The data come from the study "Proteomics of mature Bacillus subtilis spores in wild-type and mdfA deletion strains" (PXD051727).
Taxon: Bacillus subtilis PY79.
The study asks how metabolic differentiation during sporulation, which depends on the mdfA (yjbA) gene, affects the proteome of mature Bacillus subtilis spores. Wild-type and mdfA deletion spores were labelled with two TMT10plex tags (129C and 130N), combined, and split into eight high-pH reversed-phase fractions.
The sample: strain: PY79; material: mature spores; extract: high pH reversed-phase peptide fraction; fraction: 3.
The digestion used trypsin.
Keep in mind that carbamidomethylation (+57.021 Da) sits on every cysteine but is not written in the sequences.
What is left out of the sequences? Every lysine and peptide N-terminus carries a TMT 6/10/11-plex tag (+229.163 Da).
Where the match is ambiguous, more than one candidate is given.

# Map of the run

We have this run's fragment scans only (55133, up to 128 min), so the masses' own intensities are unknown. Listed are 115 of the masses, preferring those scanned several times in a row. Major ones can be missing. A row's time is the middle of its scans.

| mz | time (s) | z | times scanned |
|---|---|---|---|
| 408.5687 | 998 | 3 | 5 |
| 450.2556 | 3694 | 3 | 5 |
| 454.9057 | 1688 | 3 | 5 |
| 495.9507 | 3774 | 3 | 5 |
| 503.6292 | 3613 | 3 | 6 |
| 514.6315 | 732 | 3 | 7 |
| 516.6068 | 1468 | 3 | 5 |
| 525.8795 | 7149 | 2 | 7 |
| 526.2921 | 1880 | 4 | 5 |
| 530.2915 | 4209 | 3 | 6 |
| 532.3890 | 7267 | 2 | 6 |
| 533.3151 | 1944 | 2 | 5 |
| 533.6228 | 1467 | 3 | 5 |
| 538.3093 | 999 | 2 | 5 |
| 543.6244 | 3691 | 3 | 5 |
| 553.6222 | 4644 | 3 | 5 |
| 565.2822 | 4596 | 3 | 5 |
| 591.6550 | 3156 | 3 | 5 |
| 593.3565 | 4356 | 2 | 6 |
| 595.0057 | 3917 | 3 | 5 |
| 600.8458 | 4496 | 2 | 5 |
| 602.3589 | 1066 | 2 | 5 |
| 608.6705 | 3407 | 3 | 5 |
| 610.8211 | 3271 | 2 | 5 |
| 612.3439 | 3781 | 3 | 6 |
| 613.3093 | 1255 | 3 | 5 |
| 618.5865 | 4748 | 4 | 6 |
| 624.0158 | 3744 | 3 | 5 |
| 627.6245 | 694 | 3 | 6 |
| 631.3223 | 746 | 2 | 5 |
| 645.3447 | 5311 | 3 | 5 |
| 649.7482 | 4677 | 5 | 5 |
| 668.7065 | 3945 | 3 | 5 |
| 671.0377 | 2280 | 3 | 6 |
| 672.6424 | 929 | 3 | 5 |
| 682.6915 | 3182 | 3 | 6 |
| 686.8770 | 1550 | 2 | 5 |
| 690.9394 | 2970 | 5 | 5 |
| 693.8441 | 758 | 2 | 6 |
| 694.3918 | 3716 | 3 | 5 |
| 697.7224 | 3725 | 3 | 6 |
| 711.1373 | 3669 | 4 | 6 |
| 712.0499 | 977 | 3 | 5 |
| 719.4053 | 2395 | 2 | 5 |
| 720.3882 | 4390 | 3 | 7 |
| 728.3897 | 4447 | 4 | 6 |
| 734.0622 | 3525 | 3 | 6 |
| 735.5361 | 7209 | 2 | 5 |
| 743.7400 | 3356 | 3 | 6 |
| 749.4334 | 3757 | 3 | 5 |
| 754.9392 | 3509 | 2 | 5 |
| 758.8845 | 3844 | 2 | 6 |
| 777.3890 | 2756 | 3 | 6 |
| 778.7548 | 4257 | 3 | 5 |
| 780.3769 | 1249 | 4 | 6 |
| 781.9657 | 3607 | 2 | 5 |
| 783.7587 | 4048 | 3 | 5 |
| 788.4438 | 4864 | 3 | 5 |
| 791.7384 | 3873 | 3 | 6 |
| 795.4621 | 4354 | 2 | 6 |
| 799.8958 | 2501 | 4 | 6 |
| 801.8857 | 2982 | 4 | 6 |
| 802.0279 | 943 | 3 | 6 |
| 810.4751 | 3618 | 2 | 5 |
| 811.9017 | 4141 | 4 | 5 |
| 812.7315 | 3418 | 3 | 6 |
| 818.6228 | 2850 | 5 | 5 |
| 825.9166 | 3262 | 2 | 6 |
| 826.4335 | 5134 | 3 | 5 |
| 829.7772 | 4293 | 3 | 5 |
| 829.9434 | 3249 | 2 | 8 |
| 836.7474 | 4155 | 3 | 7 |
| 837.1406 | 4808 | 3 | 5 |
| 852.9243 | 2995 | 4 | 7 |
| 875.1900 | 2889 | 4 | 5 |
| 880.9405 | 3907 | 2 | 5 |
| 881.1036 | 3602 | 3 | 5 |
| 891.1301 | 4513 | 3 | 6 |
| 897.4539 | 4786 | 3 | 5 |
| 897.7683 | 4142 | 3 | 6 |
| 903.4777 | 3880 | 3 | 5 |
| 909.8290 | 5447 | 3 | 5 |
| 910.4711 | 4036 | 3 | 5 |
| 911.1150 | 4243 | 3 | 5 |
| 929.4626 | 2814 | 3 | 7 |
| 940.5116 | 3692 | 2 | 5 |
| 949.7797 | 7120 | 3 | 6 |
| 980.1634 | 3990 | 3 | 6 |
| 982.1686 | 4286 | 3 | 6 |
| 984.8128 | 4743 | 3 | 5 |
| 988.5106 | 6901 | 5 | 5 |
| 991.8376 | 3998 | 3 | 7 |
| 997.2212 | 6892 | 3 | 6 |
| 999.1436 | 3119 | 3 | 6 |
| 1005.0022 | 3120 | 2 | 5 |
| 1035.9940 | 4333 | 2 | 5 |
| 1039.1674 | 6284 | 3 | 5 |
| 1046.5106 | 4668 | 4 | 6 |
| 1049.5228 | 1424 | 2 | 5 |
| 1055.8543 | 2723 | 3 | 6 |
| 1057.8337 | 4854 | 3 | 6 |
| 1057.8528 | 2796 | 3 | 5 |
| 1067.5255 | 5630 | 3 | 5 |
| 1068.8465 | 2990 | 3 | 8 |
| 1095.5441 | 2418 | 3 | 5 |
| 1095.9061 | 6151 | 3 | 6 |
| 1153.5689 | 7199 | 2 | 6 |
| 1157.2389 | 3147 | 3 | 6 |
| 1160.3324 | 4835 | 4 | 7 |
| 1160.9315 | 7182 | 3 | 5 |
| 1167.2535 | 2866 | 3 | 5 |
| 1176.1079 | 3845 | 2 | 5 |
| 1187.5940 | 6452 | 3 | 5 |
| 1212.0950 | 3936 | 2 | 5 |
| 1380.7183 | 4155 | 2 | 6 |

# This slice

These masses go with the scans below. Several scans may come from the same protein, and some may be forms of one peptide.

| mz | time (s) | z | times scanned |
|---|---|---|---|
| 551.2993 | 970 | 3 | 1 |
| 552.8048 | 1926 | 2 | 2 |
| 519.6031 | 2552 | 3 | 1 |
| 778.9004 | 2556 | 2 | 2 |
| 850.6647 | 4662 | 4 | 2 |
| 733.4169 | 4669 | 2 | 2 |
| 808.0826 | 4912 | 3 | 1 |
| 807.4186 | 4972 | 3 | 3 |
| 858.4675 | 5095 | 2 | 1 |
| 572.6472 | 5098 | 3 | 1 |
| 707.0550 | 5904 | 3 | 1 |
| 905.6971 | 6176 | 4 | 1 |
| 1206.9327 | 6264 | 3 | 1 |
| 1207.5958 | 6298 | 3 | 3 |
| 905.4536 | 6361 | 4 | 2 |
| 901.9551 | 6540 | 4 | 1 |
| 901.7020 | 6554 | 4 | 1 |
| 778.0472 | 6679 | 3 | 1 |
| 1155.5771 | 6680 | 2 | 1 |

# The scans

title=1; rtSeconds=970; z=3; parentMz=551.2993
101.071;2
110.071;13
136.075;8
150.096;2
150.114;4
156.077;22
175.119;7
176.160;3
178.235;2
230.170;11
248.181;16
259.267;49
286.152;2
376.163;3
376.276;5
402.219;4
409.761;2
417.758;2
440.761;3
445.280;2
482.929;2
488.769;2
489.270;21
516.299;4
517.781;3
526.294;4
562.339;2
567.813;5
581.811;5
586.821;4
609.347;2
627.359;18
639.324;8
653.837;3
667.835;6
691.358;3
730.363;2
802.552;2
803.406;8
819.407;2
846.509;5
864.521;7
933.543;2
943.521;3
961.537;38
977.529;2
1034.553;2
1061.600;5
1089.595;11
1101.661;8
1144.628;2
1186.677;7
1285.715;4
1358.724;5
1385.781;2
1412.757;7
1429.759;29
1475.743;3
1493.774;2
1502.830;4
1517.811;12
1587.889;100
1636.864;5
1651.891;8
Peak assignments: 175.119 y1 +R, 691.358 y5, 402.219 b2 +GD, 846.509 b4 +SK, 961.537 b5 +N(deam), 1089.595 b6 +Q, 286.152 y2-NH3, 627.359 y5-CH4SO, 1186.677 y8-CH4SO, 943.521 b5-H2O, 1285.715 b8-CH4SO, 933.543 a5, 1061.600 a6, 1651.891 prec, 101.071 imm. Q, 230.170 intact tag
What it could be:
  GDSKN(deam)QM(ox)LQR (confidence 55%)
Source protein: Threonine--tRNA ligase 1 (thrS, P18255), if the peptide is right

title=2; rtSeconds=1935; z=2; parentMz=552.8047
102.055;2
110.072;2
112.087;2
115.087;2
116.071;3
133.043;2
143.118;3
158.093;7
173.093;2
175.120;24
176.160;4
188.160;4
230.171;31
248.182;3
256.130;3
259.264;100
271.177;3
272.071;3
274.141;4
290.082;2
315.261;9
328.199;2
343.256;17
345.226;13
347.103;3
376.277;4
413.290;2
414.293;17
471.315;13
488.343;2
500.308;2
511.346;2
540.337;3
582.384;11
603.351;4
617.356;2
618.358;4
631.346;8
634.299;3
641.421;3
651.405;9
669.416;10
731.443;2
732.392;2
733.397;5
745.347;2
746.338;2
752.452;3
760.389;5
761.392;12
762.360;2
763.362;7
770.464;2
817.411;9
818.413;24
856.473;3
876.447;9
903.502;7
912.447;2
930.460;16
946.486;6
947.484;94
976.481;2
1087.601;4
Peak assignments: 175.120 y1 +R, 345.226 y3 +GL, 634.299 y5 +CE, 762.360 y6 +Q, 343.256 b1 +L, 471.315 b2 +Q, 631.346 b3 +C, 760.389 b4 +E, 817.411 b5 +G, 158.093 y1-NH3, 271.177 y2-NH3, 328.199 y3-NH3, 315.261 a1, 603.351 a3, 732.392 a4, 347.103 int CEG, 102.055 imm. E, 112.087 imm. R-NH3, 133.043 imm. C(cam), 230.171 intact tag
What it could be:
  LQCEGLR (confidence 99%)
Source protein: Threonine--tRNA ligase 1 (thrS, P18255)

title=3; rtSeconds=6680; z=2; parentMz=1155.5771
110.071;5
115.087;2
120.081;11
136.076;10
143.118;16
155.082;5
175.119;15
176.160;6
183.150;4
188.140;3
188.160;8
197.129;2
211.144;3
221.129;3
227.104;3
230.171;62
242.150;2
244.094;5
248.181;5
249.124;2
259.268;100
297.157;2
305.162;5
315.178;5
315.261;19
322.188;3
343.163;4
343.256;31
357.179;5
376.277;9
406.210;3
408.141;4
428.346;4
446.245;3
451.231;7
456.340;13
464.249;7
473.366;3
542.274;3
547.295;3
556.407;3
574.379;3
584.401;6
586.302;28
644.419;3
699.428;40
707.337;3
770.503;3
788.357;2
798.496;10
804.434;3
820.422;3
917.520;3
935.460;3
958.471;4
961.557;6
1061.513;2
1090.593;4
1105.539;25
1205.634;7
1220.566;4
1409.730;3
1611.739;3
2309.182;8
Peak assignments: 175.119 y1 +R, 322.188 y2 +F, 586.302 y4 +YT, 788.357 y6 +SD, 958.471 y8 +GL, 1105.539 y9 +F, 1220.566 y10 +D, 1611.739 y13 +VYE, 343.256 b1 +L, 456.340 b2 +I, 584.401 b3 +Q, 699.428 b4 +D, 798.496 b5 +V, 961.557 b6 +Y, 1090.593 b7 +E, 1205.634 b8 +D, 1409.730 b10 +FG, 305.162 y2-NH3, 406.210 y3-NH3, 315.261 a1, 428.346 a2, 556.407 a3, 770.503 a5, 221.129 int TF-CO, 242.150 int IQ, 244.094 int QD, 249.124 int TF, 343.163 int QDV, 357.179 int IQD, 408.141 int YED, 120.081 imm. F, 136.076 imm. Y, 230.171 intact tag
What it could be:
  LIQDVYEDFGLSDYTFR (confidence 99%)
Source protein: Threonine--tRNA ligase 1 (thrS, P18255)

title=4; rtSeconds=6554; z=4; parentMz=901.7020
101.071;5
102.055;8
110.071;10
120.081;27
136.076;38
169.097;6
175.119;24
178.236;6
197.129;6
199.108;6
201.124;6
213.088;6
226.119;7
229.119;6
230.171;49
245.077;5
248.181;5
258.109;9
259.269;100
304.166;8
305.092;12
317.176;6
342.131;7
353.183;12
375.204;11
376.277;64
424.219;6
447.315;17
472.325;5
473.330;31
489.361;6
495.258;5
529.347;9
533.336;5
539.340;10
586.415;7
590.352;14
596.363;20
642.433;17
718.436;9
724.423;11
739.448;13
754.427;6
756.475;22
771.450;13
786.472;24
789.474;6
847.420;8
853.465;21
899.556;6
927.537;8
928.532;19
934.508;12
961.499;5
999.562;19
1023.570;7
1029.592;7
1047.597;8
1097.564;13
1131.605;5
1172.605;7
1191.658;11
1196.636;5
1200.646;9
Peak assignments: 376.277 y1 +K, 473.330 y2 +P, 586.415 y3 +L, 927.537 y6 +PED, 533.336 b3 +FGV, 590.352 b4 +G, 786.472 b6 +PV, 899.556 b7 +I, 1200.646 b10 +EN(deam)G, 342.131 int PED, 102.055 imm. E, 120.081 imm. F, 136.076 imm. Y, 230.171 intact tag
What it could be:
  FGVGPVIEN(deam)GFYYDVEMDEAITPEDLPK (confidence 90%)
Source protein: Threonine--tRNA ligase 1 (thrS, P18255)

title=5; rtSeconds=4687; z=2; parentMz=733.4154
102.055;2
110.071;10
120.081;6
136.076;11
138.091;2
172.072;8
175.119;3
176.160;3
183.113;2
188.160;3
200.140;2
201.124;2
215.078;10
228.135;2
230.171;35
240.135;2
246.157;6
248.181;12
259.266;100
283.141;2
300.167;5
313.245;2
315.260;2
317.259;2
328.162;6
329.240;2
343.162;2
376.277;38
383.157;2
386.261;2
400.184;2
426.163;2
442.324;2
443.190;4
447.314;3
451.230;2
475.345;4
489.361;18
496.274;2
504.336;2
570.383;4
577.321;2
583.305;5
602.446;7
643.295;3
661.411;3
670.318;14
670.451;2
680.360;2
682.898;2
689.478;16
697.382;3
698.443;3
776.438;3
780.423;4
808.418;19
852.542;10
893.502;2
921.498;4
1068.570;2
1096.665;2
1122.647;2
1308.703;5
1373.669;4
Peak assignments: 376.277 y1 +K, 489.361 y2 +L, 776.438 y5 +GDD, 577.321 b3 +FAE, 102.055 imm. E, 120.081 imm. F, 230.171 intact tag
What it could be:
  FAEIGDDLK (confidence 90%)
Source protein: Threonine--tRNA ligase 1 (thrS, P18255)

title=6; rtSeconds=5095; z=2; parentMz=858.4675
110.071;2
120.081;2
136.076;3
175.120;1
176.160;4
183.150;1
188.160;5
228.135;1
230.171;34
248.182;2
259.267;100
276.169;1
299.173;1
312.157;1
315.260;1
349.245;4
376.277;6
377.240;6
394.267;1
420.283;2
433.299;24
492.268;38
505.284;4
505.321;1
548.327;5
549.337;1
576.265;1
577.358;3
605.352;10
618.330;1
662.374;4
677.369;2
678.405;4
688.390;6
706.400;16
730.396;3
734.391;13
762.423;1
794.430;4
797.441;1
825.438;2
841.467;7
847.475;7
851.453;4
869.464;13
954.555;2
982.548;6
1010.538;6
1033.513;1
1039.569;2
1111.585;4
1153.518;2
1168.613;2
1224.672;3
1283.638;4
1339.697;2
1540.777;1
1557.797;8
Peak assignments: 376.277 y1 +K, 433.299 y2 +G, 548.327 y3 +D, 677.369 y4 +E, 734.391 y5 +G, 847.475 y6 +I, 1010.538 y7 +Y, 1111.585 y8 +T, 1224.672 y9 +L, 1339.697 y10 +D, 377.240 b1 +F, 492.268 b2 +D, 605.352 b3 +L, 706.400 b4 +T, 869.464 b5 +Y, 982.548 b6 +I, 1039.569 b7 +G, 1168.613 b8 +E, 1283.638 b9 +D, 688.390 b4-H2O, 851.453 b5-H2O, 349.245 a1, 577.358 a3, 678.405 a4, 841.467 a5, 954.555 a6, 120.081 imm. F, 136.076 imm. Y, 230.171 intact tag
What it could be:
  FDLTYIGEDGK (confidence 99%)
Source protein: Threonine--tRNA ligase 1 (thrS, P18255)

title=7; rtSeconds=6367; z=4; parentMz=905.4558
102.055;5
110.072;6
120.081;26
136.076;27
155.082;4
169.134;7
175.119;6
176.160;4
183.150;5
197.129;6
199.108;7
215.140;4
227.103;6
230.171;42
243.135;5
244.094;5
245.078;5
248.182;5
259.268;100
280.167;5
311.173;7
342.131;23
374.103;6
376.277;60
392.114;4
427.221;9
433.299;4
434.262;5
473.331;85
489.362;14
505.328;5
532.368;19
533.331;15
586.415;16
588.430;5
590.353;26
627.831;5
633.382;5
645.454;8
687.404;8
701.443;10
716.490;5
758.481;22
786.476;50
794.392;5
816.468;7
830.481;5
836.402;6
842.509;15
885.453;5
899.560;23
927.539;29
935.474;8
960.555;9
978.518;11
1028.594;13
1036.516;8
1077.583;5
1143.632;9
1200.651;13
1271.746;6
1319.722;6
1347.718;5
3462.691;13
Relative to scan 4, the neutral mass is about 15.02 Da heavier. The peaks in common include that scan's b3, b4, b6, b7, y1, y2, y3 and y6.
Peak assignments: 376.277 y1 +K, 473.331 y2 +P, 586.415 y3 +L, 701.443 y4 +D, 830.481 y5 +E, 927.539 y6 +P, 434.262 b2 +FG, 533.331 b3 +V, 590.353 b4 +G, 687.404 b5 +P, 786.476 b6 +V, 899.560 b7 +I, 1028.594 b8 +E, 758.481 a6, 155.082 int GP, 169.134 int PV-CO, 197.129 int PV, 199.108 int TP, 215.140 int IT, 227.103 int PE, 243.135 int IE, 244.094 int EN, 245.078 int DE, 311.173 int GVGP, 342.131 int PED, 374.103 int EM(ox)D-H2O, 392.114 int EM(ox)D, 102.055 imm. E, 120.081 imm. F, 136.076 imm. Y, 230.171 intact tag
What it could be:
  FGVGPVIENGFYYDVEM(ox)DEAITPEDLPK (confidence 90%)
Source protein: Threonine--tRNA ligase 1 (thrS, P18255)

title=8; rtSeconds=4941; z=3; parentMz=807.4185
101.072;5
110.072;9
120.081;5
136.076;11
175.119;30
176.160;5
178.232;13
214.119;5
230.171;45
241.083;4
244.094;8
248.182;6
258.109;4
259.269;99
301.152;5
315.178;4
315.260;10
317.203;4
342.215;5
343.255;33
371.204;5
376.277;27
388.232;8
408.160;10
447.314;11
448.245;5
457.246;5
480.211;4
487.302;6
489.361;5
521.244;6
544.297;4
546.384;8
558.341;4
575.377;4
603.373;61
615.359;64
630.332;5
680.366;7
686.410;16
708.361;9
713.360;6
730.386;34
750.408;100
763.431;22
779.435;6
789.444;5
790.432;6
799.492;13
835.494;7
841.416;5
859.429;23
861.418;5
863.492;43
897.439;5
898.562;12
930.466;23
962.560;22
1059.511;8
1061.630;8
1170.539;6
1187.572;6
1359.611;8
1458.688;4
Peak assignments: 175.119 y1 +R, 388.232 y3 +NV, 487.302 y4 +V, 558.341 y5 +A, 615.359 y6 +G, 730.386 y7 +N(deam), 859.429 y8 +E, 930.466 y9 +A, 1059.511 y10 +E, 1187.572 y11 +Q, 1359.611 y13 +GD, 1458.688 y14 +V, 343.255 b1 +I, 603.373 b3 +PY, 750.408 b4 +M(ox), 863.492 b5 +L, 962.560 b6 +V, 1061.630 b7 +V, 371.204 y3-NH3, 713.360 y7-NH3, 841.416 y8-H2O, 1170.539 y11-NH3, 686.410 b4-CH4SO, 799.492 b5-CH4SO, 898.562 b6-CH4SO, 315.260 a1, 575.377 a3, 835.494 a5, 214.119 int VN, 244.094 int DQ, 258.109 int QE, 408.160 int PYM(ox), 521.244 int PYM(ox)L, 101.072 imm. Q, 136.076 imm. Y, 230.171 intact tag
What it could be:
  IPYM(ox)LVVGDQEAEN(deam)GAVNVR (confidence 99%)
Source protein: Threonine--tRNA ligase 1 (thrS, P18255)

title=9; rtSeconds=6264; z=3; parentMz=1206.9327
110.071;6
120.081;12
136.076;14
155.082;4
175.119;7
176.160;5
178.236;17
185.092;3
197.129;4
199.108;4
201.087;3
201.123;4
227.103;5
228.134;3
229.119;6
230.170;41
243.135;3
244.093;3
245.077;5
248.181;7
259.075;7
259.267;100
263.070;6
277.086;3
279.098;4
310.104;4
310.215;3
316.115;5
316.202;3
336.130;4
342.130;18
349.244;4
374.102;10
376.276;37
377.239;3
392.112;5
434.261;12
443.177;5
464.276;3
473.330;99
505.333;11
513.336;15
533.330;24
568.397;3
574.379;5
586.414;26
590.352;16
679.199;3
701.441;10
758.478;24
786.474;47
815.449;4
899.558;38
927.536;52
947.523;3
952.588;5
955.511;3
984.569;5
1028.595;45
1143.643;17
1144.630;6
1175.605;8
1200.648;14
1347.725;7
The same neutral mass as scan 7, in a different charge state, but 2 min earlier. The peaks in common include that scan's b6, b7, b8, y1, y2, y3, y4 and y6.
Peak assignments: 376.276 y1 +K, 473.330 y2 +P, 586.414 y3 +L, 701.441 y4 +D, 927.536 y6 +PE, 464.276 y6^2, 377.239 b1 +F, 434.261 b2 +G, 533.330 b3 +V, 590.352 b4 +G, 786.474 b6 +PV, 899.558 b7 +I, 1028.595 b8 +E, 349.244 a1, 505.333 a3, 758.478 a6, 155.082 int GP, 197.129 int PV, 199.108 int TP, 201.087 int EA, 201.123 int VE-CO, 227.103 int PE, 229.119 int VE, 243.135 int IE, 244.093 int EN, 245.077 int DE, 259.075 int EM(ox)-H2O, 263.070 int M(ox)D, 277.086 int EM(ox), 279.098 int YD, 310.215 int PVI, 316.115 int DEA, 342.130 int PED, 374.102 int EM(ox)D-H2O, 392.112 int EM(ox)D, 443.177 int TPED, 120.081 imm. F, 136.076 imm. Y, 230.170 intact tag
What it could be:
  FGVGPVIENGFYYDVEM(ox)DEAITPEDLPK (confidence 90%)
Source protein: Threonine--tRNA ligase 1 (thrS, P18255)

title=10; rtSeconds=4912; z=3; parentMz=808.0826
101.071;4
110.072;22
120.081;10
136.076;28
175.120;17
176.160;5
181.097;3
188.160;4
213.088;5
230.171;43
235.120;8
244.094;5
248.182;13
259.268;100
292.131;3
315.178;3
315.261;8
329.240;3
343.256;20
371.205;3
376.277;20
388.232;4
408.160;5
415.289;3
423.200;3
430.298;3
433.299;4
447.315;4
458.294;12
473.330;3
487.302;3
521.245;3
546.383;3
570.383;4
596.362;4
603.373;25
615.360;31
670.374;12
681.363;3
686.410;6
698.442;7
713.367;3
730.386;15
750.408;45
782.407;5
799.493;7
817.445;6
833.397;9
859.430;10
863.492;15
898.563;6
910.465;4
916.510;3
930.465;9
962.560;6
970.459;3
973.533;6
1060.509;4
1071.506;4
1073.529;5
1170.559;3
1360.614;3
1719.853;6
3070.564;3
Peak assignments: 175.120 y1 +R, 388.232 y3 +NV, 487.302 y4 +V, 615.360 y6 +GA, 730.386 y7 +N(deam), 859.430 y8 +E, 930.465 y9 +A, 343.256 b1 +I, 603.373 b3 +PY, 750.408 b4 +M(ox), 863.492 b5 +L, 962.560 b6 +V, 371.205 y3-NH3, 713.367 y7-NH3, 686.410 b4-CH4SO, 799.493 b5-CH4SO, 898.563 b6-CH4SO, 315.261 a1, 244.094 int N(deam)GA, 408.160 int PYM(ox), 521.245 int PYM(ox)L, 101.071 imm. Q, 136.076 imm. Y, 230.171 intact tag
What it could be:
  IPYM(ox)LVVGDQEAEN(deam)GAVNVR at M+2 (confidence 90%)
Source protein: Threonine--tRNA ligase 1 (thrS, P18255)

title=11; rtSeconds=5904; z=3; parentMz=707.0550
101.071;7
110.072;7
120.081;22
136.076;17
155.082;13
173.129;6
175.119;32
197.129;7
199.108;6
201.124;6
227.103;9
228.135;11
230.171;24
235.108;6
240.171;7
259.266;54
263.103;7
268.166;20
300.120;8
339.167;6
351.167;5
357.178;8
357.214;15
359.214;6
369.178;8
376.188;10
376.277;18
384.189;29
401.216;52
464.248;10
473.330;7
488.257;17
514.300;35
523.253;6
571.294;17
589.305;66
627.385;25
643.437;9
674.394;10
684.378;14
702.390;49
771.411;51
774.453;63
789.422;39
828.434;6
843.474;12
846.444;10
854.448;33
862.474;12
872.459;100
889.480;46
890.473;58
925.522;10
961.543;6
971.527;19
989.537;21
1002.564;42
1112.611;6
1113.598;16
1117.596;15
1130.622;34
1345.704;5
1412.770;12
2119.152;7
Peak assignments: 175.119 y1 +R, 401.216 y3 +PE, 514.300 y4 +L, 627.385 y5 +L, 774.453 y6 +F, 889.480 y7 +D, 1002.564 y8 +L, 1130.622 y9 +Q, 359.214 b1 +E, 488.257 b2 +E, 589.305 b3 +T, 702.390 b4 +L, 789.422 b5 +S, 890.473 b6 +T, 989.537 b7 +V, 1117.596 b8 +Q, 1345.704 b10 +LD, 384.189 y3-NH3, 1112.611 y9-H2O, 1113.598 y9-NH3, 571.294 b3-H2O, 684.378 b4-H2O, 771.411 b5-H2O, 872.459 b6-H2O, 971.527 b7-H2O, 674.394 a4, 862.474 a6, 961.543 a7, 2119.152 prec, 173.129 int LS-CO, 199.108 int PE-CO, 201.124 int LS, 227.103 int PE, 228.135 int VQ, 235.108 int DF-CO, 263.103 int DF, 357.178 int QLD, 376.188 int LDF, 101.071 imm. Q, 120.081 imm. F, 230.171 intact tag
What it could be:
  EETLSTVQLDFLLPER (confidence 99%)
Source protein: Threonine--tRNA ligase 1 (thrS, P18255)

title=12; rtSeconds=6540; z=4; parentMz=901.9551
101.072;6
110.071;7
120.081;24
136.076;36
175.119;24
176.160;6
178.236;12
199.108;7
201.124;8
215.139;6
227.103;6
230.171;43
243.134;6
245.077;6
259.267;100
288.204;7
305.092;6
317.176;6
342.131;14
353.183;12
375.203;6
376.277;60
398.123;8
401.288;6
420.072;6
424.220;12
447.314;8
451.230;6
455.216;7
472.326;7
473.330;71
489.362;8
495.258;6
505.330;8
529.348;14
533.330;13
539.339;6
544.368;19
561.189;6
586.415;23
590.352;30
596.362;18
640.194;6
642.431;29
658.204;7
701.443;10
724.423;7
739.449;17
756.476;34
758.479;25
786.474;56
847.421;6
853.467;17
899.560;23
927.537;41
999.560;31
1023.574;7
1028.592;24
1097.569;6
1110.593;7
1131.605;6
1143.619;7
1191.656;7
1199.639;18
Peak assignments: 376.277 y1 +K, 473.330 y2 +P, 586.415 y3 +L, 701.443 y4 +D, 927.537 y6 +PE, 533.330 b3 +FGV, 590.352 b4 +G, 786.474 b6 +PV, 899.560 b7 +I, 1028.592 b8 +E, 1143.619 b9 +N(deam), 505.330 a3, 758.479 a6, 342.131 int PED, 455.216 int PEDL, 120.081 imm. F, 136.076 imm. Y, 230.171 intact tag
What it could be:
  FGVGPVIEN(deam)GFYYDVEMDEAITPEDLPK at M+1 (confidence 85%)
Source protein: Threonine--tRNA ligase 1 (thrS, P18255)

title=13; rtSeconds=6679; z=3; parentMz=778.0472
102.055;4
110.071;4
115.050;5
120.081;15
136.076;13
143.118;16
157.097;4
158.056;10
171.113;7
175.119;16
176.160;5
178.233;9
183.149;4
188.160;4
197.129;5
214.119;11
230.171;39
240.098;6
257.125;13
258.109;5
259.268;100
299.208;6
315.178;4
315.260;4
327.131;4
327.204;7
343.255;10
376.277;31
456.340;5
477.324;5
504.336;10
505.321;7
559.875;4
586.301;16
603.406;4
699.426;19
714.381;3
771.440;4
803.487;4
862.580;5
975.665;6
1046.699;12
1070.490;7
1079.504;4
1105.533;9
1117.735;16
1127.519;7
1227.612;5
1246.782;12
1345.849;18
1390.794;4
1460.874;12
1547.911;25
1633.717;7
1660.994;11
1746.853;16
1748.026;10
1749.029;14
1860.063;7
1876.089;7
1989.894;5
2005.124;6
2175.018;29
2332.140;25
Peak assignments: 175.119 y1 +R, 586.301 y4 +YTF, 1105.533 y9, 1633.717 y13, 1989.894 y16 +IQD, 343.255 b1 +L, 456.340 b2 +I, 699.426 b4 +QD, 1227.612 b8, 1746.853 b13, 315.260 a1, 2332.140 prec, 102.055 imm. E, 120.081 imm. F, 136.076 imm. Y, 230.171 intact tag
What it could be:
  LIQDVYEDFGLSDYTFR with a sodium ion in place of a proton (+21.982 Da) (unlocalised) (confidence 40%)
Source protein: Threonine--tRNA ligase 1 (thrS, P18255), if the peptide is right

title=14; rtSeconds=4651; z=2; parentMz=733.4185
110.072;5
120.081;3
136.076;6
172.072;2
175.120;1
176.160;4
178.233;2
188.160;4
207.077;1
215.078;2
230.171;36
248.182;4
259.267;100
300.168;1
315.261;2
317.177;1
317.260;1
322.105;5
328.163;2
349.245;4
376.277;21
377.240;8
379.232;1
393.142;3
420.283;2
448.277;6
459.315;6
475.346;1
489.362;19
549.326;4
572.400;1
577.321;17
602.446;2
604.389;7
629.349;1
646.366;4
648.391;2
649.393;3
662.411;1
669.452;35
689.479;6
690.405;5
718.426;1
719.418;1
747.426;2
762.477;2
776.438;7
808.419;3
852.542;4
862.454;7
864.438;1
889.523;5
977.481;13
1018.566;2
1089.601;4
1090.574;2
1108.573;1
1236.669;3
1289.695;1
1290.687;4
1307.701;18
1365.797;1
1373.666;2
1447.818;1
The same precursor as scan 5. The peaks in common include that scan's b3, y1, y2 and y5.
Peak assignments: 376.277 y1 +K, 489.362 y2 +L, 604.389 y3 +D, 719.418 y4 +D, 776.438 y5 +G, 889.523 y6 +I, 1018.566 y7 +E, 1089.601 y8 +A, 377.240 b1 +F, 448.277 b2 +A, 577.321 b3 +E, 690.405 b4 +I, 747.426 b5 +G, 862.454 b6 +D, 977.481 b7 +D, 1090.574 b8 +L, 349.245 a1, 420.283 a2, 549.326 a3, 662.411 a4, 120.081 imm. F, 230.171 intact tag
What it could be:
  FAEIGDDLK (confidence 99%)
Source protein: Threonine--tRNA ligase 1 (thrS, P18255)

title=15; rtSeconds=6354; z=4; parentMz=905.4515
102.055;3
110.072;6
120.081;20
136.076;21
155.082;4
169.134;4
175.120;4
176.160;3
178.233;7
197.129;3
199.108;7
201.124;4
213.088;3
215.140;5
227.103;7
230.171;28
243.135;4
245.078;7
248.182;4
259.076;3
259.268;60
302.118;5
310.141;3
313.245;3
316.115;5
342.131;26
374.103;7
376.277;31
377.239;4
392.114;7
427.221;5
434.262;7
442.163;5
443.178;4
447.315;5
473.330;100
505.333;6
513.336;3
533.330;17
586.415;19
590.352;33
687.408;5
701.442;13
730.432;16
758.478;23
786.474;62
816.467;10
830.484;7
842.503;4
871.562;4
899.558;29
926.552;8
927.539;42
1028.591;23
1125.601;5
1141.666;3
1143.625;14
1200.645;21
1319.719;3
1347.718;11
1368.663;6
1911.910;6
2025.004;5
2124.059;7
The same neutral mass as scan 9, in a different charge state, but 2 min later. The peaks in common include that scan's b6, b7, b8, y1, y2, y3, y4 and y6.
Peak assignments: 376.277 y1 +K, 473.330 y2 +P, 586.415 y3 +L, 701.442 y4 +D, 830.484 y5 +E, 927.539 y6 +P, 1141.666 y8 +IT, 377.239 b1 +F, 434.262 b2 +G, 533.330 b3 +V, 590.352 b4 +G, 687.408 b5 +P, 786.474 b6 +V, 899.558 b7 +I, 1028.591 b8 +E, 505.333 a3, 758.478 a6, 871.562 a7, 155.082 int GP, 169.134 int PV-CO, 197.129 int PV, 199.108 int TP, 215.140 int IT, 227.103 int PE, 243.135 int IE, 245.078 int DE, 316.115 int DEA, 342.131 int PED, 374.103 int EM(ox)D-H2O, 392.114 int EM(ox)D, 442.163 int YYD, 443.178 int TPED, 102.055 imm. E, 120.081 imm. F, 136.076 imm. Y, 230.171 intact tag
What it could be:
  FGVGPVIENGFYYDVEM(ox)DEAITPEDLPK (confidence 99%)
Source protein: Threonine--tRNA ligase 1 (thrS, P18255)

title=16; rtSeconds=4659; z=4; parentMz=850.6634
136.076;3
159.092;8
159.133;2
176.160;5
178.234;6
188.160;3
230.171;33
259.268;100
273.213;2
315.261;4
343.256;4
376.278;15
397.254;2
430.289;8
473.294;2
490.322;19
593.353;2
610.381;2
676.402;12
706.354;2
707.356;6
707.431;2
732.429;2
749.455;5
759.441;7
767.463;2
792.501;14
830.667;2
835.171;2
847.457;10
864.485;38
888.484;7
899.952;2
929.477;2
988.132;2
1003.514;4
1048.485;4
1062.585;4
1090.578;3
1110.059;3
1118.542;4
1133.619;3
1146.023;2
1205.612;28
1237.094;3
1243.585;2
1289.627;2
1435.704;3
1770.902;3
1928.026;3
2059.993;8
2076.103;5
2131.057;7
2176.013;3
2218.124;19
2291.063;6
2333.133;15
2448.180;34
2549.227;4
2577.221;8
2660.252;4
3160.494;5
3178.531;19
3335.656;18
Peak assignments: 376.278 y1 +K, 490.322 y2 +N, 676.402 y3 +W, 343.256 b1 +L, 430.289 b2 +S, 593.353 b3 +Y, 749.455 b4 +R, 864.485 b5 +D, 1090.578 b7 +PE, 1205.612 b8 +D, 1435.704 b10 +TE, 2218.124 b14, 2333.133 b15 +D, 2448.180 b16 +D, 2577.221 b17 +E, 473.294 y2-NH3, 759.441 y4-CH4SO, 888.484 y5-CH4SO, 1003.514 y6-CH4SO, 1118.542 y7-CH4SO, 2131.057 y13-CH4SO, 732.429 b4-NH3, 847.457 b5-NH3, 1289.627 b9-NH3, 2660.252 b18-CH4SO, 315.261 a1, 1062.585 a7, 2549.227 a17, 136.076 imm. Y, 159.092 imm. W, 230.171 intact tag
What it could be:
  LSYRDPEDTEKYFDDDEM(ox)WNK (confidence 99%)
Source protein: Threonine--tRNA ligase 1 (thrS, P18255)

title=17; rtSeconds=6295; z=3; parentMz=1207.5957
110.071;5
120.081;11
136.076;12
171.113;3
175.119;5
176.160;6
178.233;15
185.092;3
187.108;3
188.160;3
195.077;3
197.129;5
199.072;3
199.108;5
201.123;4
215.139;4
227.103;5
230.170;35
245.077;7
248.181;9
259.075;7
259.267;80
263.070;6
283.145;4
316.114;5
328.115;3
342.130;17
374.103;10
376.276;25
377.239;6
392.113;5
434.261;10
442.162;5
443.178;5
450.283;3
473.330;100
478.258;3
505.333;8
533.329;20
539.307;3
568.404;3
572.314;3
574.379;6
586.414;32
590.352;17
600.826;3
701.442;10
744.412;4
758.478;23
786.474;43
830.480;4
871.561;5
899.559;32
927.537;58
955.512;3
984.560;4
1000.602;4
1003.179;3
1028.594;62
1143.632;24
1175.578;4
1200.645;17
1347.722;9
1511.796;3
Peak assignments: 376.276 y1 +K, 473.330 y2 +P, 586.414 y3 +L, 701.442 y4 +D, 830.480 y5 +E, 927.537 y6 +P, 377.239 b1 +F, 434.261 b2 +G, 533.329 b3 +V, 590.352 b4 +G, 786.474 b6 +PV, 899.559 b7 +I, 1028.594 b8 +E, 1143.632 b9 +N(deam), 1200.645 b10 +G, 1347.722 b11 +F, 568.404 y3-H2O, 505.333 a3, 758.478 a6, 871.561 a7, 1000.602 a8, 171.113 int TP-CO, 197.129 int PV, 199.108 int TP, 215.139 int IT, 227.103 int PE, 245.077 int EN(deam), 263.070 int M(ox)D, 316.114 int DEA, 342.130 int PED, 374.103 int EM(ox)D-H2O, 392.113 int EM(ox)D, 442.162 int YYD, 443.178 int TPED, 120.081 imm. F, 136.076 imm. Y, 230.170 intact tag
What it could be:
  FGVGPVIEN(deam)GFYYDVEM(ox)DEAITPEDLPK at M+1 (confidence 90%)
Source protein: Threonine--tRNA ligase 1 (thrS, P18255)

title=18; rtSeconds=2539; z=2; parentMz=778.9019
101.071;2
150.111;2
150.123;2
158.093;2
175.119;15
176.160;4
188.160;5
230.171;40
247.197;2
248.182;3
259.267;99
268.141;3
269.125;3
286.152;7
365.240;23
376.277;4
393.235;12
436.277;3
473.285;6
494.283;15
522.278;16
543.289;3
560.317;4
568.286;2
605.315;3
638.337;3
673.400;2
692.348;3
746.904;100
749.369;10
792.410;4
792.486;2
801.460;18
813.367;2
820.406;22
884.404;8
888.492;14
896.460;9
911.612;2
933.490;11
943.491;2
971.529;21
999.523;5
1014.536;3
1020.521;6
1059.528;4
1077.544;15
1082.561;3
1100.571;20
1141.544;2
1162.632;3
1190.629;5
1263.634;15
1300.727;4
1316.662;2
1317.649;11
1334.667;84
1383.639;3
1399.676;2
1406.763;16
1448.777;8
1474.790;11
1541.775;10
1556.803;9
Peak assignments: 175.119 y1 +R, 473.285 y4 +GLQ, 560.317 y5 +S, 673.400 y6 +L, 801.460 y8 +GA, 888.492 y9 +S, 393.235 b1 +Y, 522.278 b2 +E, 813.367 b5 +M(ox)SG, 884.404 b6 +A, 1141.544 b9 +LSG, 158.093 y1-NH3, 286.152 y2-NH3, 543.289 y5-NH3, 971.529 y10-CH4SO, 1100.571 y11-CH4SO, 605.315 b3-CH4SO, 692.348 b4-CH4SO, 749.369 b5-CH4SO, 820.406 b6-CH4SO, 933.490 b7-CH4SO, 1020.521 b8-CH4SO, 1077.544 b9-CH4SO, 1190.629 b10-CH4SO, 365.240 a1, 494.283 a2, 746.904 prec-CH4SO^2, 1556.803 prec, 101.071 imm. Q, 230.171 intact tag
What it could be:
  YEM(ox)SGALSGLQR (confidence 99%)
Source protein: Threonine--tRNA ligase 1 (thrS, P18255)

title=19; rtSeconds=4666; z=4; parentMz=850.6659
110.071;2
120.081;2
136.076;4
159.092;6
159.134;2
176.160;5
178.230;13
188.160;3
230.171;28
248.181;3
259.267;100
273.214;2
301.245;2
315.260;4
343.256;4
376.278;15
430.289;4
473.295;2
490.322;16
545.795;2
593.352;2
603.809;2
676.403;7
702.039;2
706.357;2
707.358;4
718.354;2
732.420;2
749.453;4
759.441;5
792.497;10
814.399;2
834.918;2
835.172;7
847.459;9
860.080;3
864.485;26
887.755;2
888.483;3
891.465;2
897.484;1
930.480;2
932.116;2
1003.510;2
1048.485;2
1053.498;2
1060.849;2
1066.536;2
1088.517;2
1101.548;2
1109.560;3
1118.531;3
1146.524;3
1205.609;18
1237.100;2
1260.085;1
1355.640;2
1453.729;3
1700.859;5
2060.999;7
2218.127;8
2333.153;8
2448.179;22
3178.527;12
Same precursor as scan 16 and at about the same time. Shared peaks include scan 16's b5, b8, b14, b15, b16, y1, y2 and y3.
Peak assignments: 376.278 y1 +K, 490.322 y2 +N, 676.403 y3 +W, 343.256 b1 +L, 430.289 b2 +S, 593.352 b3 +Y, 749.453 b4 +R, 864.485 b5 +D, 545.795 b7^2 +PE, 1205.609 b8 +D, 718.354 b10^2 +TE, 2218.127 b14, 1109.560 b14^2, 2333.153 b15 +D, 2448.179 b16 +D, 473.295 y2-NH3, 759.441 y4-CH4SO, 888.483 y5-CH4SO, 1003.510 y6-CH4SO, 1260.085 y16-NH3^2, 847.459 b5-NH3, 315.260 a1, 120.081 imm. F, 136.076 imm. Y, 159.092 imm. W, 230.171 intact tag
What it could be:
  LSYRDPEDTEKYFDDDEM(ox)WNK (confidence 99%)
Source protein: Threonine--tRNA ligase 1 (thrS, P18255)

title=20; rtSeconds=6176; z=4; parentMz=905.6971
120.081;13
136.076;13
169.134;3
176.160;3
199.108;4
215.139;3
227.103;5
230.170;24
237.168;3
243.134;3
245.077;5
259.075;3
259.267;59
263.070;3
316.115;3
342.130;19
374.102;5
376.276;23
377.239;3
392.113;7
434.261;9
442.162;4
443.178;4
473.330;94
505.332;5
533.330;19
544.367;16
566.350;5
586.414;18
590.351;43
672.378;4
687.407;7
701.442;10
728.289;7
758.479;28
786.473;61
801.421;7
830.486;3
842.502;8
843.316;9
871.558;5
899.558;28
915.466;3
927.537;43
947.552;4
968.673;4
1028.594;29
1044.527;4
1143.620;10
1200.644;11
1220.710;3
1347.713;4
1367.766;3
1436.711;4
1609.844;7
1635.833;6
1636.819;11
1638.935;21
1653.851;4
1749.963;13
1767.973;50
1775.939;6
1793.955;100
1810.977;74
Against scan 7, this peptide measures about 0.97 Da heavier. Shared peaks include that scan's b7, b8, y1, y2, y3, y4, y5 and y6.
Peak assignments: 376.276 y1 +K, 473.330 y2 +P, 237.168 y2^2, 586.414 y3 +L, 701.442 y4 +D, 830.486 y5 +E, 927.537 y6 +P, 377.239 b1 +F, 434.261 b2 +G, 533.330 b3 +V, 590.351 b4 +G, 687.407 b5 +P, 786.473 b6 +V, 899.558 b7 +I, 1028.594 b8 +E, 1143.620 b9 +N(deam), 1200.644 b10 +G, 1347.713 b11 +F, 505.332 a3, 758.479 a6, 871.558 a7, 199.108 int TP, 215.139 int IT, 227.103 int PE, 243.134 int IE, 245.077 int EN(deam), 263.070 int M(ox)D, 316.115 int DEA, 342.130 int PED, 374.102 int EM(ox)D-H2O, 392.113 int EM(ox)D, 442.162 int YYD, 443.178 int TPED, 120.081 imm. F, 136.076 imm. Y, 230.170 intact tag
What it could be:
  FGVGPVIEN(deam)GFYYDVEM(ox)DEAITPEDLPK (confidence 98%)
Source protein: Threonine--tRNA ligase 1 (thrS, P18255)

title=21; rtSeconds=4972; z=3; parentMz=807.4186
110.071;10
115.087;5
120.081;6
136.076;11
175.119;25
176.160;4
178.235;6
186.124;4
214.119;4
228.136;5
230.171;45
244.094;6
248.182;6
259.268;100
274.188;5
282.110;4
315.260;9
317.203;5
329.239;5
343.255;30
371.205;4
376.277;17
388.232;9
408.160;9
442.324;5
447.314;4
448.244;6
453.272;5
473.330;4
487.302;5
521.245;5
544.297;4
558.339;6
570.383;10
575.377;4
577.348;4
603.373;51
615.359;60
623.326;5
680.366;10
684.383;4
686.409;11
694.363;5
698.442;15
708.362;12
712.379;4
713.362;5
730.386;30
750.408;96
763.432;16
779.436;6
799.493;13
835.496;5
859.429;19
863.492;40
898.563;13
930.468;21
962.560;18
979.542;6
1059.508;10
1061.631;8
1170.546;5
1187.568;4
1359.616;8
Same precursor as scan 8. Recurring here: scan 8's y5, y6, y7, y8, y9, y10, y11 and y13.
Peak assignments: 175.119 y1 +R, 274.188 y2 +V, 388.232 y3 +N, 487.302 y4 +V, 558.339 y5 +A, 615.359 y6 +G, 730.386 y7 +N(deam), 859.429 y8 +E, 930.468 y9 +A, 1059.508 y10 +E, 1187.568 y11 +Q, 1359.616 y13 +GD, 343.255 b1 +I, 603.373 b3 +PY, 750.408 b4 +M(ox), 863.492 b5 +L, 962.560 b6 +V, 1061.631 b7 +V, 371.205 y3-NH3, 713.362 y7-NH3, 1170.546 y11-NH3, 686.409 b4-CH4SO, 799.493 b5-CH4SO, 898.563 b6-CH4SO, 315.260 a1, 575.377 a3, 835.496 a5, 186.124 int VN-CO, 214.119 int VN, 228.136 int GAV, 244.094 int DQ, 408.160 int PYM(ox), 521.245 int PYM(ox)L, 136.076 imm. Y, 230.171 intact tag
What it could be:
  IPYM(ox)LVVGDQEAEN(deam)GAVNVR (confidence 99%)
Source protein: Threonine--tRNA ligase 1 (thrS, P18255)

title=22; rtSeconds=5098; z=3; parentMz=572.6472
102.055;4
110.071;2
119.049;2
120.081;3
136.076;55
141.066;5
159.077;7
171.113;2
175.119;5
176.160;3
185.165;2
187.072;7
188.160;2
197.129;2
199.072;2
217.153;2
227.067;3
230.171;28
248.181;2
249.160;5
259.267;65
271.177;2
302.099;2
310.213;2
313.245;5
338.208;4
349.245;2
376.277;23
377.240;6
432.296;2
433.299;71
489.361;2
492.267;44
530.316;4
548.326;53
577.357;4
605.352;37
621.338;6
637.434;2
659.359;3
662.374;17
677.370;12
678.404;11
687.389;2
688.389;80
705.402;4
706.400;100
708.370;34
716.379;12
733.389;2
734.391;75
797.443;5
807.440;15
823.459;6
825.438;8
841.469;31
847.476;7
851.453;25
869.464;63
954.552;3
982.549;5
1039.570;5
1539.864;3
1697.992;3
Same neutral mass as scan 6, at another charge and at about the same time. Shared peaks include scan 6's b6, b7, y1, y2, y3, y4, y5 and y6.
Peak assignments: 376.277 y1 +K, 433.299 y2 +G, 217.153 y2^2, 548.326 y3 +D, 677.370 y4 +E, 734.391 y5 +G, 847.476 y6 +I, 377.240 b1 +F, 492.267 b2 +D, 605.352 b3 +L, 706.400 b4 +T, 869.464 b5 +Y, 982.549 b6 +I, 1039.570 b7 +G, 530.316 y3-H2O, 659.359 y4-H2O, 716.379 y5-H2O, 688.389 b4-H2O, 851.453 b5-H2O, 349.245 a1, 577.357 a3, 678.404 a4, 841.469 a5, 954.552 a6, 159.077 int GE-CO, 171.113 int IG, 187.072 int GE, 302.099 int GED, 102.055 imm. E, 120.081 imm. F, 136.076 imm. Y, 230.171 intact tag
What it could be:
  FDLTYIGEDGK (confidence 99%)
Source protein: Threonine--tRNA ligase 1 (thrS, P18255)

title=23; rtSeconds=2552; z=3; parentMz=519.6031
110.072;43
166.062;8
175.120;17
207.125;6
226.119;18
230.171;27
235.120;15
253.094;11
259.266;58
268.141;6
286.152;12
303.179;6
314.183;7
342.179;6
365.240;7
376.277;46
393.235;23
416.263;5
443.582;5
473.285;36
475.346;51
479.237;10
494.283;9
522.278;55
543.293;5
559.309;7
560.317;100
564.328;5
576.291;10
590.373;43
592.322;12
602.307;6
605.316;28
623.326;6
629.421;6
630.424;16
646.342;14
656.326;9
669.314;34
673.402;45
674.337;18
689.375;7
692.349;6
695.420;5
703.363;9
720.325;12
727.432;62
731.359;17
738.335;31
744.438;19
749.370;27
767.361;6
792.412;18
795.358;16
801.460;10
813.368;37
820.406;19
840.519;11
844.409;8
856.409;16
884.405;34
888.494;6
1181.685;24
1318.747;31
The same neutral mass as scan 18, at another charge and at about the same time. Recurring here: that scan's b5, b6, y1, y4, y5, y6, y8 and y9.
Peak assignments: 175.120 y1 +R, 303.179 y2 +Q, 416.263 y3 +L, 473.285 y4 +G, 560.317 y5 +S, 673.402 y6 +L, 744.438 y7 +A, 801.460 y8 +G, 888.494 y9 +S, 393.235 b1 +Y, 522.278 b2 +E, 669.314 b3 +M(ox), 813.368 b5 +SG, 884.405 b6 +A, 286.152 y2-NH3, 543.293 y5-NH3, 605.316 b3-CH4SO, 692.349 b4-CH4SO, 738.335 b4-H2O, 749.370 b5-CH4SO, 795.358 b5-H2O, 820.406 b6-CH4SO, 365.240 a1, 494.283 a2, 856.409 a6, 230.171 intact tag
What it could be:
  YEM(ox)SGALSGLQR (confidence 99%)
Source protein: Threonine--tRNA ligase 1 (thrS, P18255)

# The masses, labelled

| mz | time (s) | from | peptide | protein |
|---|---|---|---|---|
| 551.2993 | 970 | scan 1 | GDSKN(deam)QM(ox)LQR (uncertain) | thrS, if the peptide is right |
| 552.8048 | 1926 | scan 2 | LQCEGLR | thrS |
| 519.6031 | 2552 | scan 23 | YEM(ox)SGALSGLQR | thrS |
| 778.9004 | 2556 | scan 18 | YEM(ox)SGALSGLQR | thrS |
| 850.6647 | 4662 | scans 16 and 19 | LSYRDPEDTEKYFDDDEM(ox)WNK | thrS |
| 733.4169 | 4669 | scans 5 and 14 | FAEIGDDLK | thrS |
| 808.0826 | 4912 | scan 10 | IPYM(ox)LVVGDQEAEN(deam)GAVNVR at M+2 | thrS |
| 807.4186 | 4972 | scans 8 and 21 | IPYM(ox)LVVGDQEAEN(deam)GAVNVR | thrS |
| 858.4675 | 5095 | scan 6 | FDLTYIGEDGK | thrS |
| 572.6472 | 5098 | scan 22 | FDLTYIGEDGK | thrS |
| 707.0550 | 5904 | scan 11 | EETLSTVQLDFLLPER | thrS |
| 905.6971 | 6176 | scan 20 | FGVGPVIEN(deam)GFYYDVEM(ox)DEAITPEDLPK | thrS |
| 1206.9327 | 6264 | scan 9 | FGVGPVIENGFYYDVEM(ox)DEAITPEDLPK | thrS |
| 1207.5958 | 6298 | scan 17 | FGVGPVIEN(deam)GFYYDVEM(ox)DEAITPEDLPK at M+1 | thrS |
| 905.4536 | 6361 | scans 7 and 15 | FGVGPVIENGFYYDVEM(ox)DEAITPEDLPK | thrS |
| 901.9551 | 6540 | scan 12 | FGVGPVIEN(deam)GFYYDVEMDEAITPEDLPK at M+1 | thrS |
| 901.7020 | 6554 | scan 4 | FGVGPVIEN(deam)GFYYDVEMDEAITPEDLPK | thrS |
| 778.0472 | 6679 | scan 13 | LIQDVYEDFGLSDYTFR with a sodium ion in place of a proton (+21.982 Da); the site is not settled (only a guess) | thrS, if the peptide is right |
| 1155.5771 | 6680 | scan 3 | LIQDVYEDFGLSDYTFR | thrS |

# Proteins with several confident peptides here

- Scans 2, 3, 4, 5, 6, 7, 8, 9, 10, 11, 12, 14, 15, 16, 17, 18, 19, 20, 21, 22 and 23: 9 peptides of Threonine--tRNA ligase 1 (thrS, P18255). These scans cover residues 95-122, 151-159, 368-379, 407-444, 485-511, 571-577 and 599-618 of its 643 residues. Scans 1 and 13 may belong here too.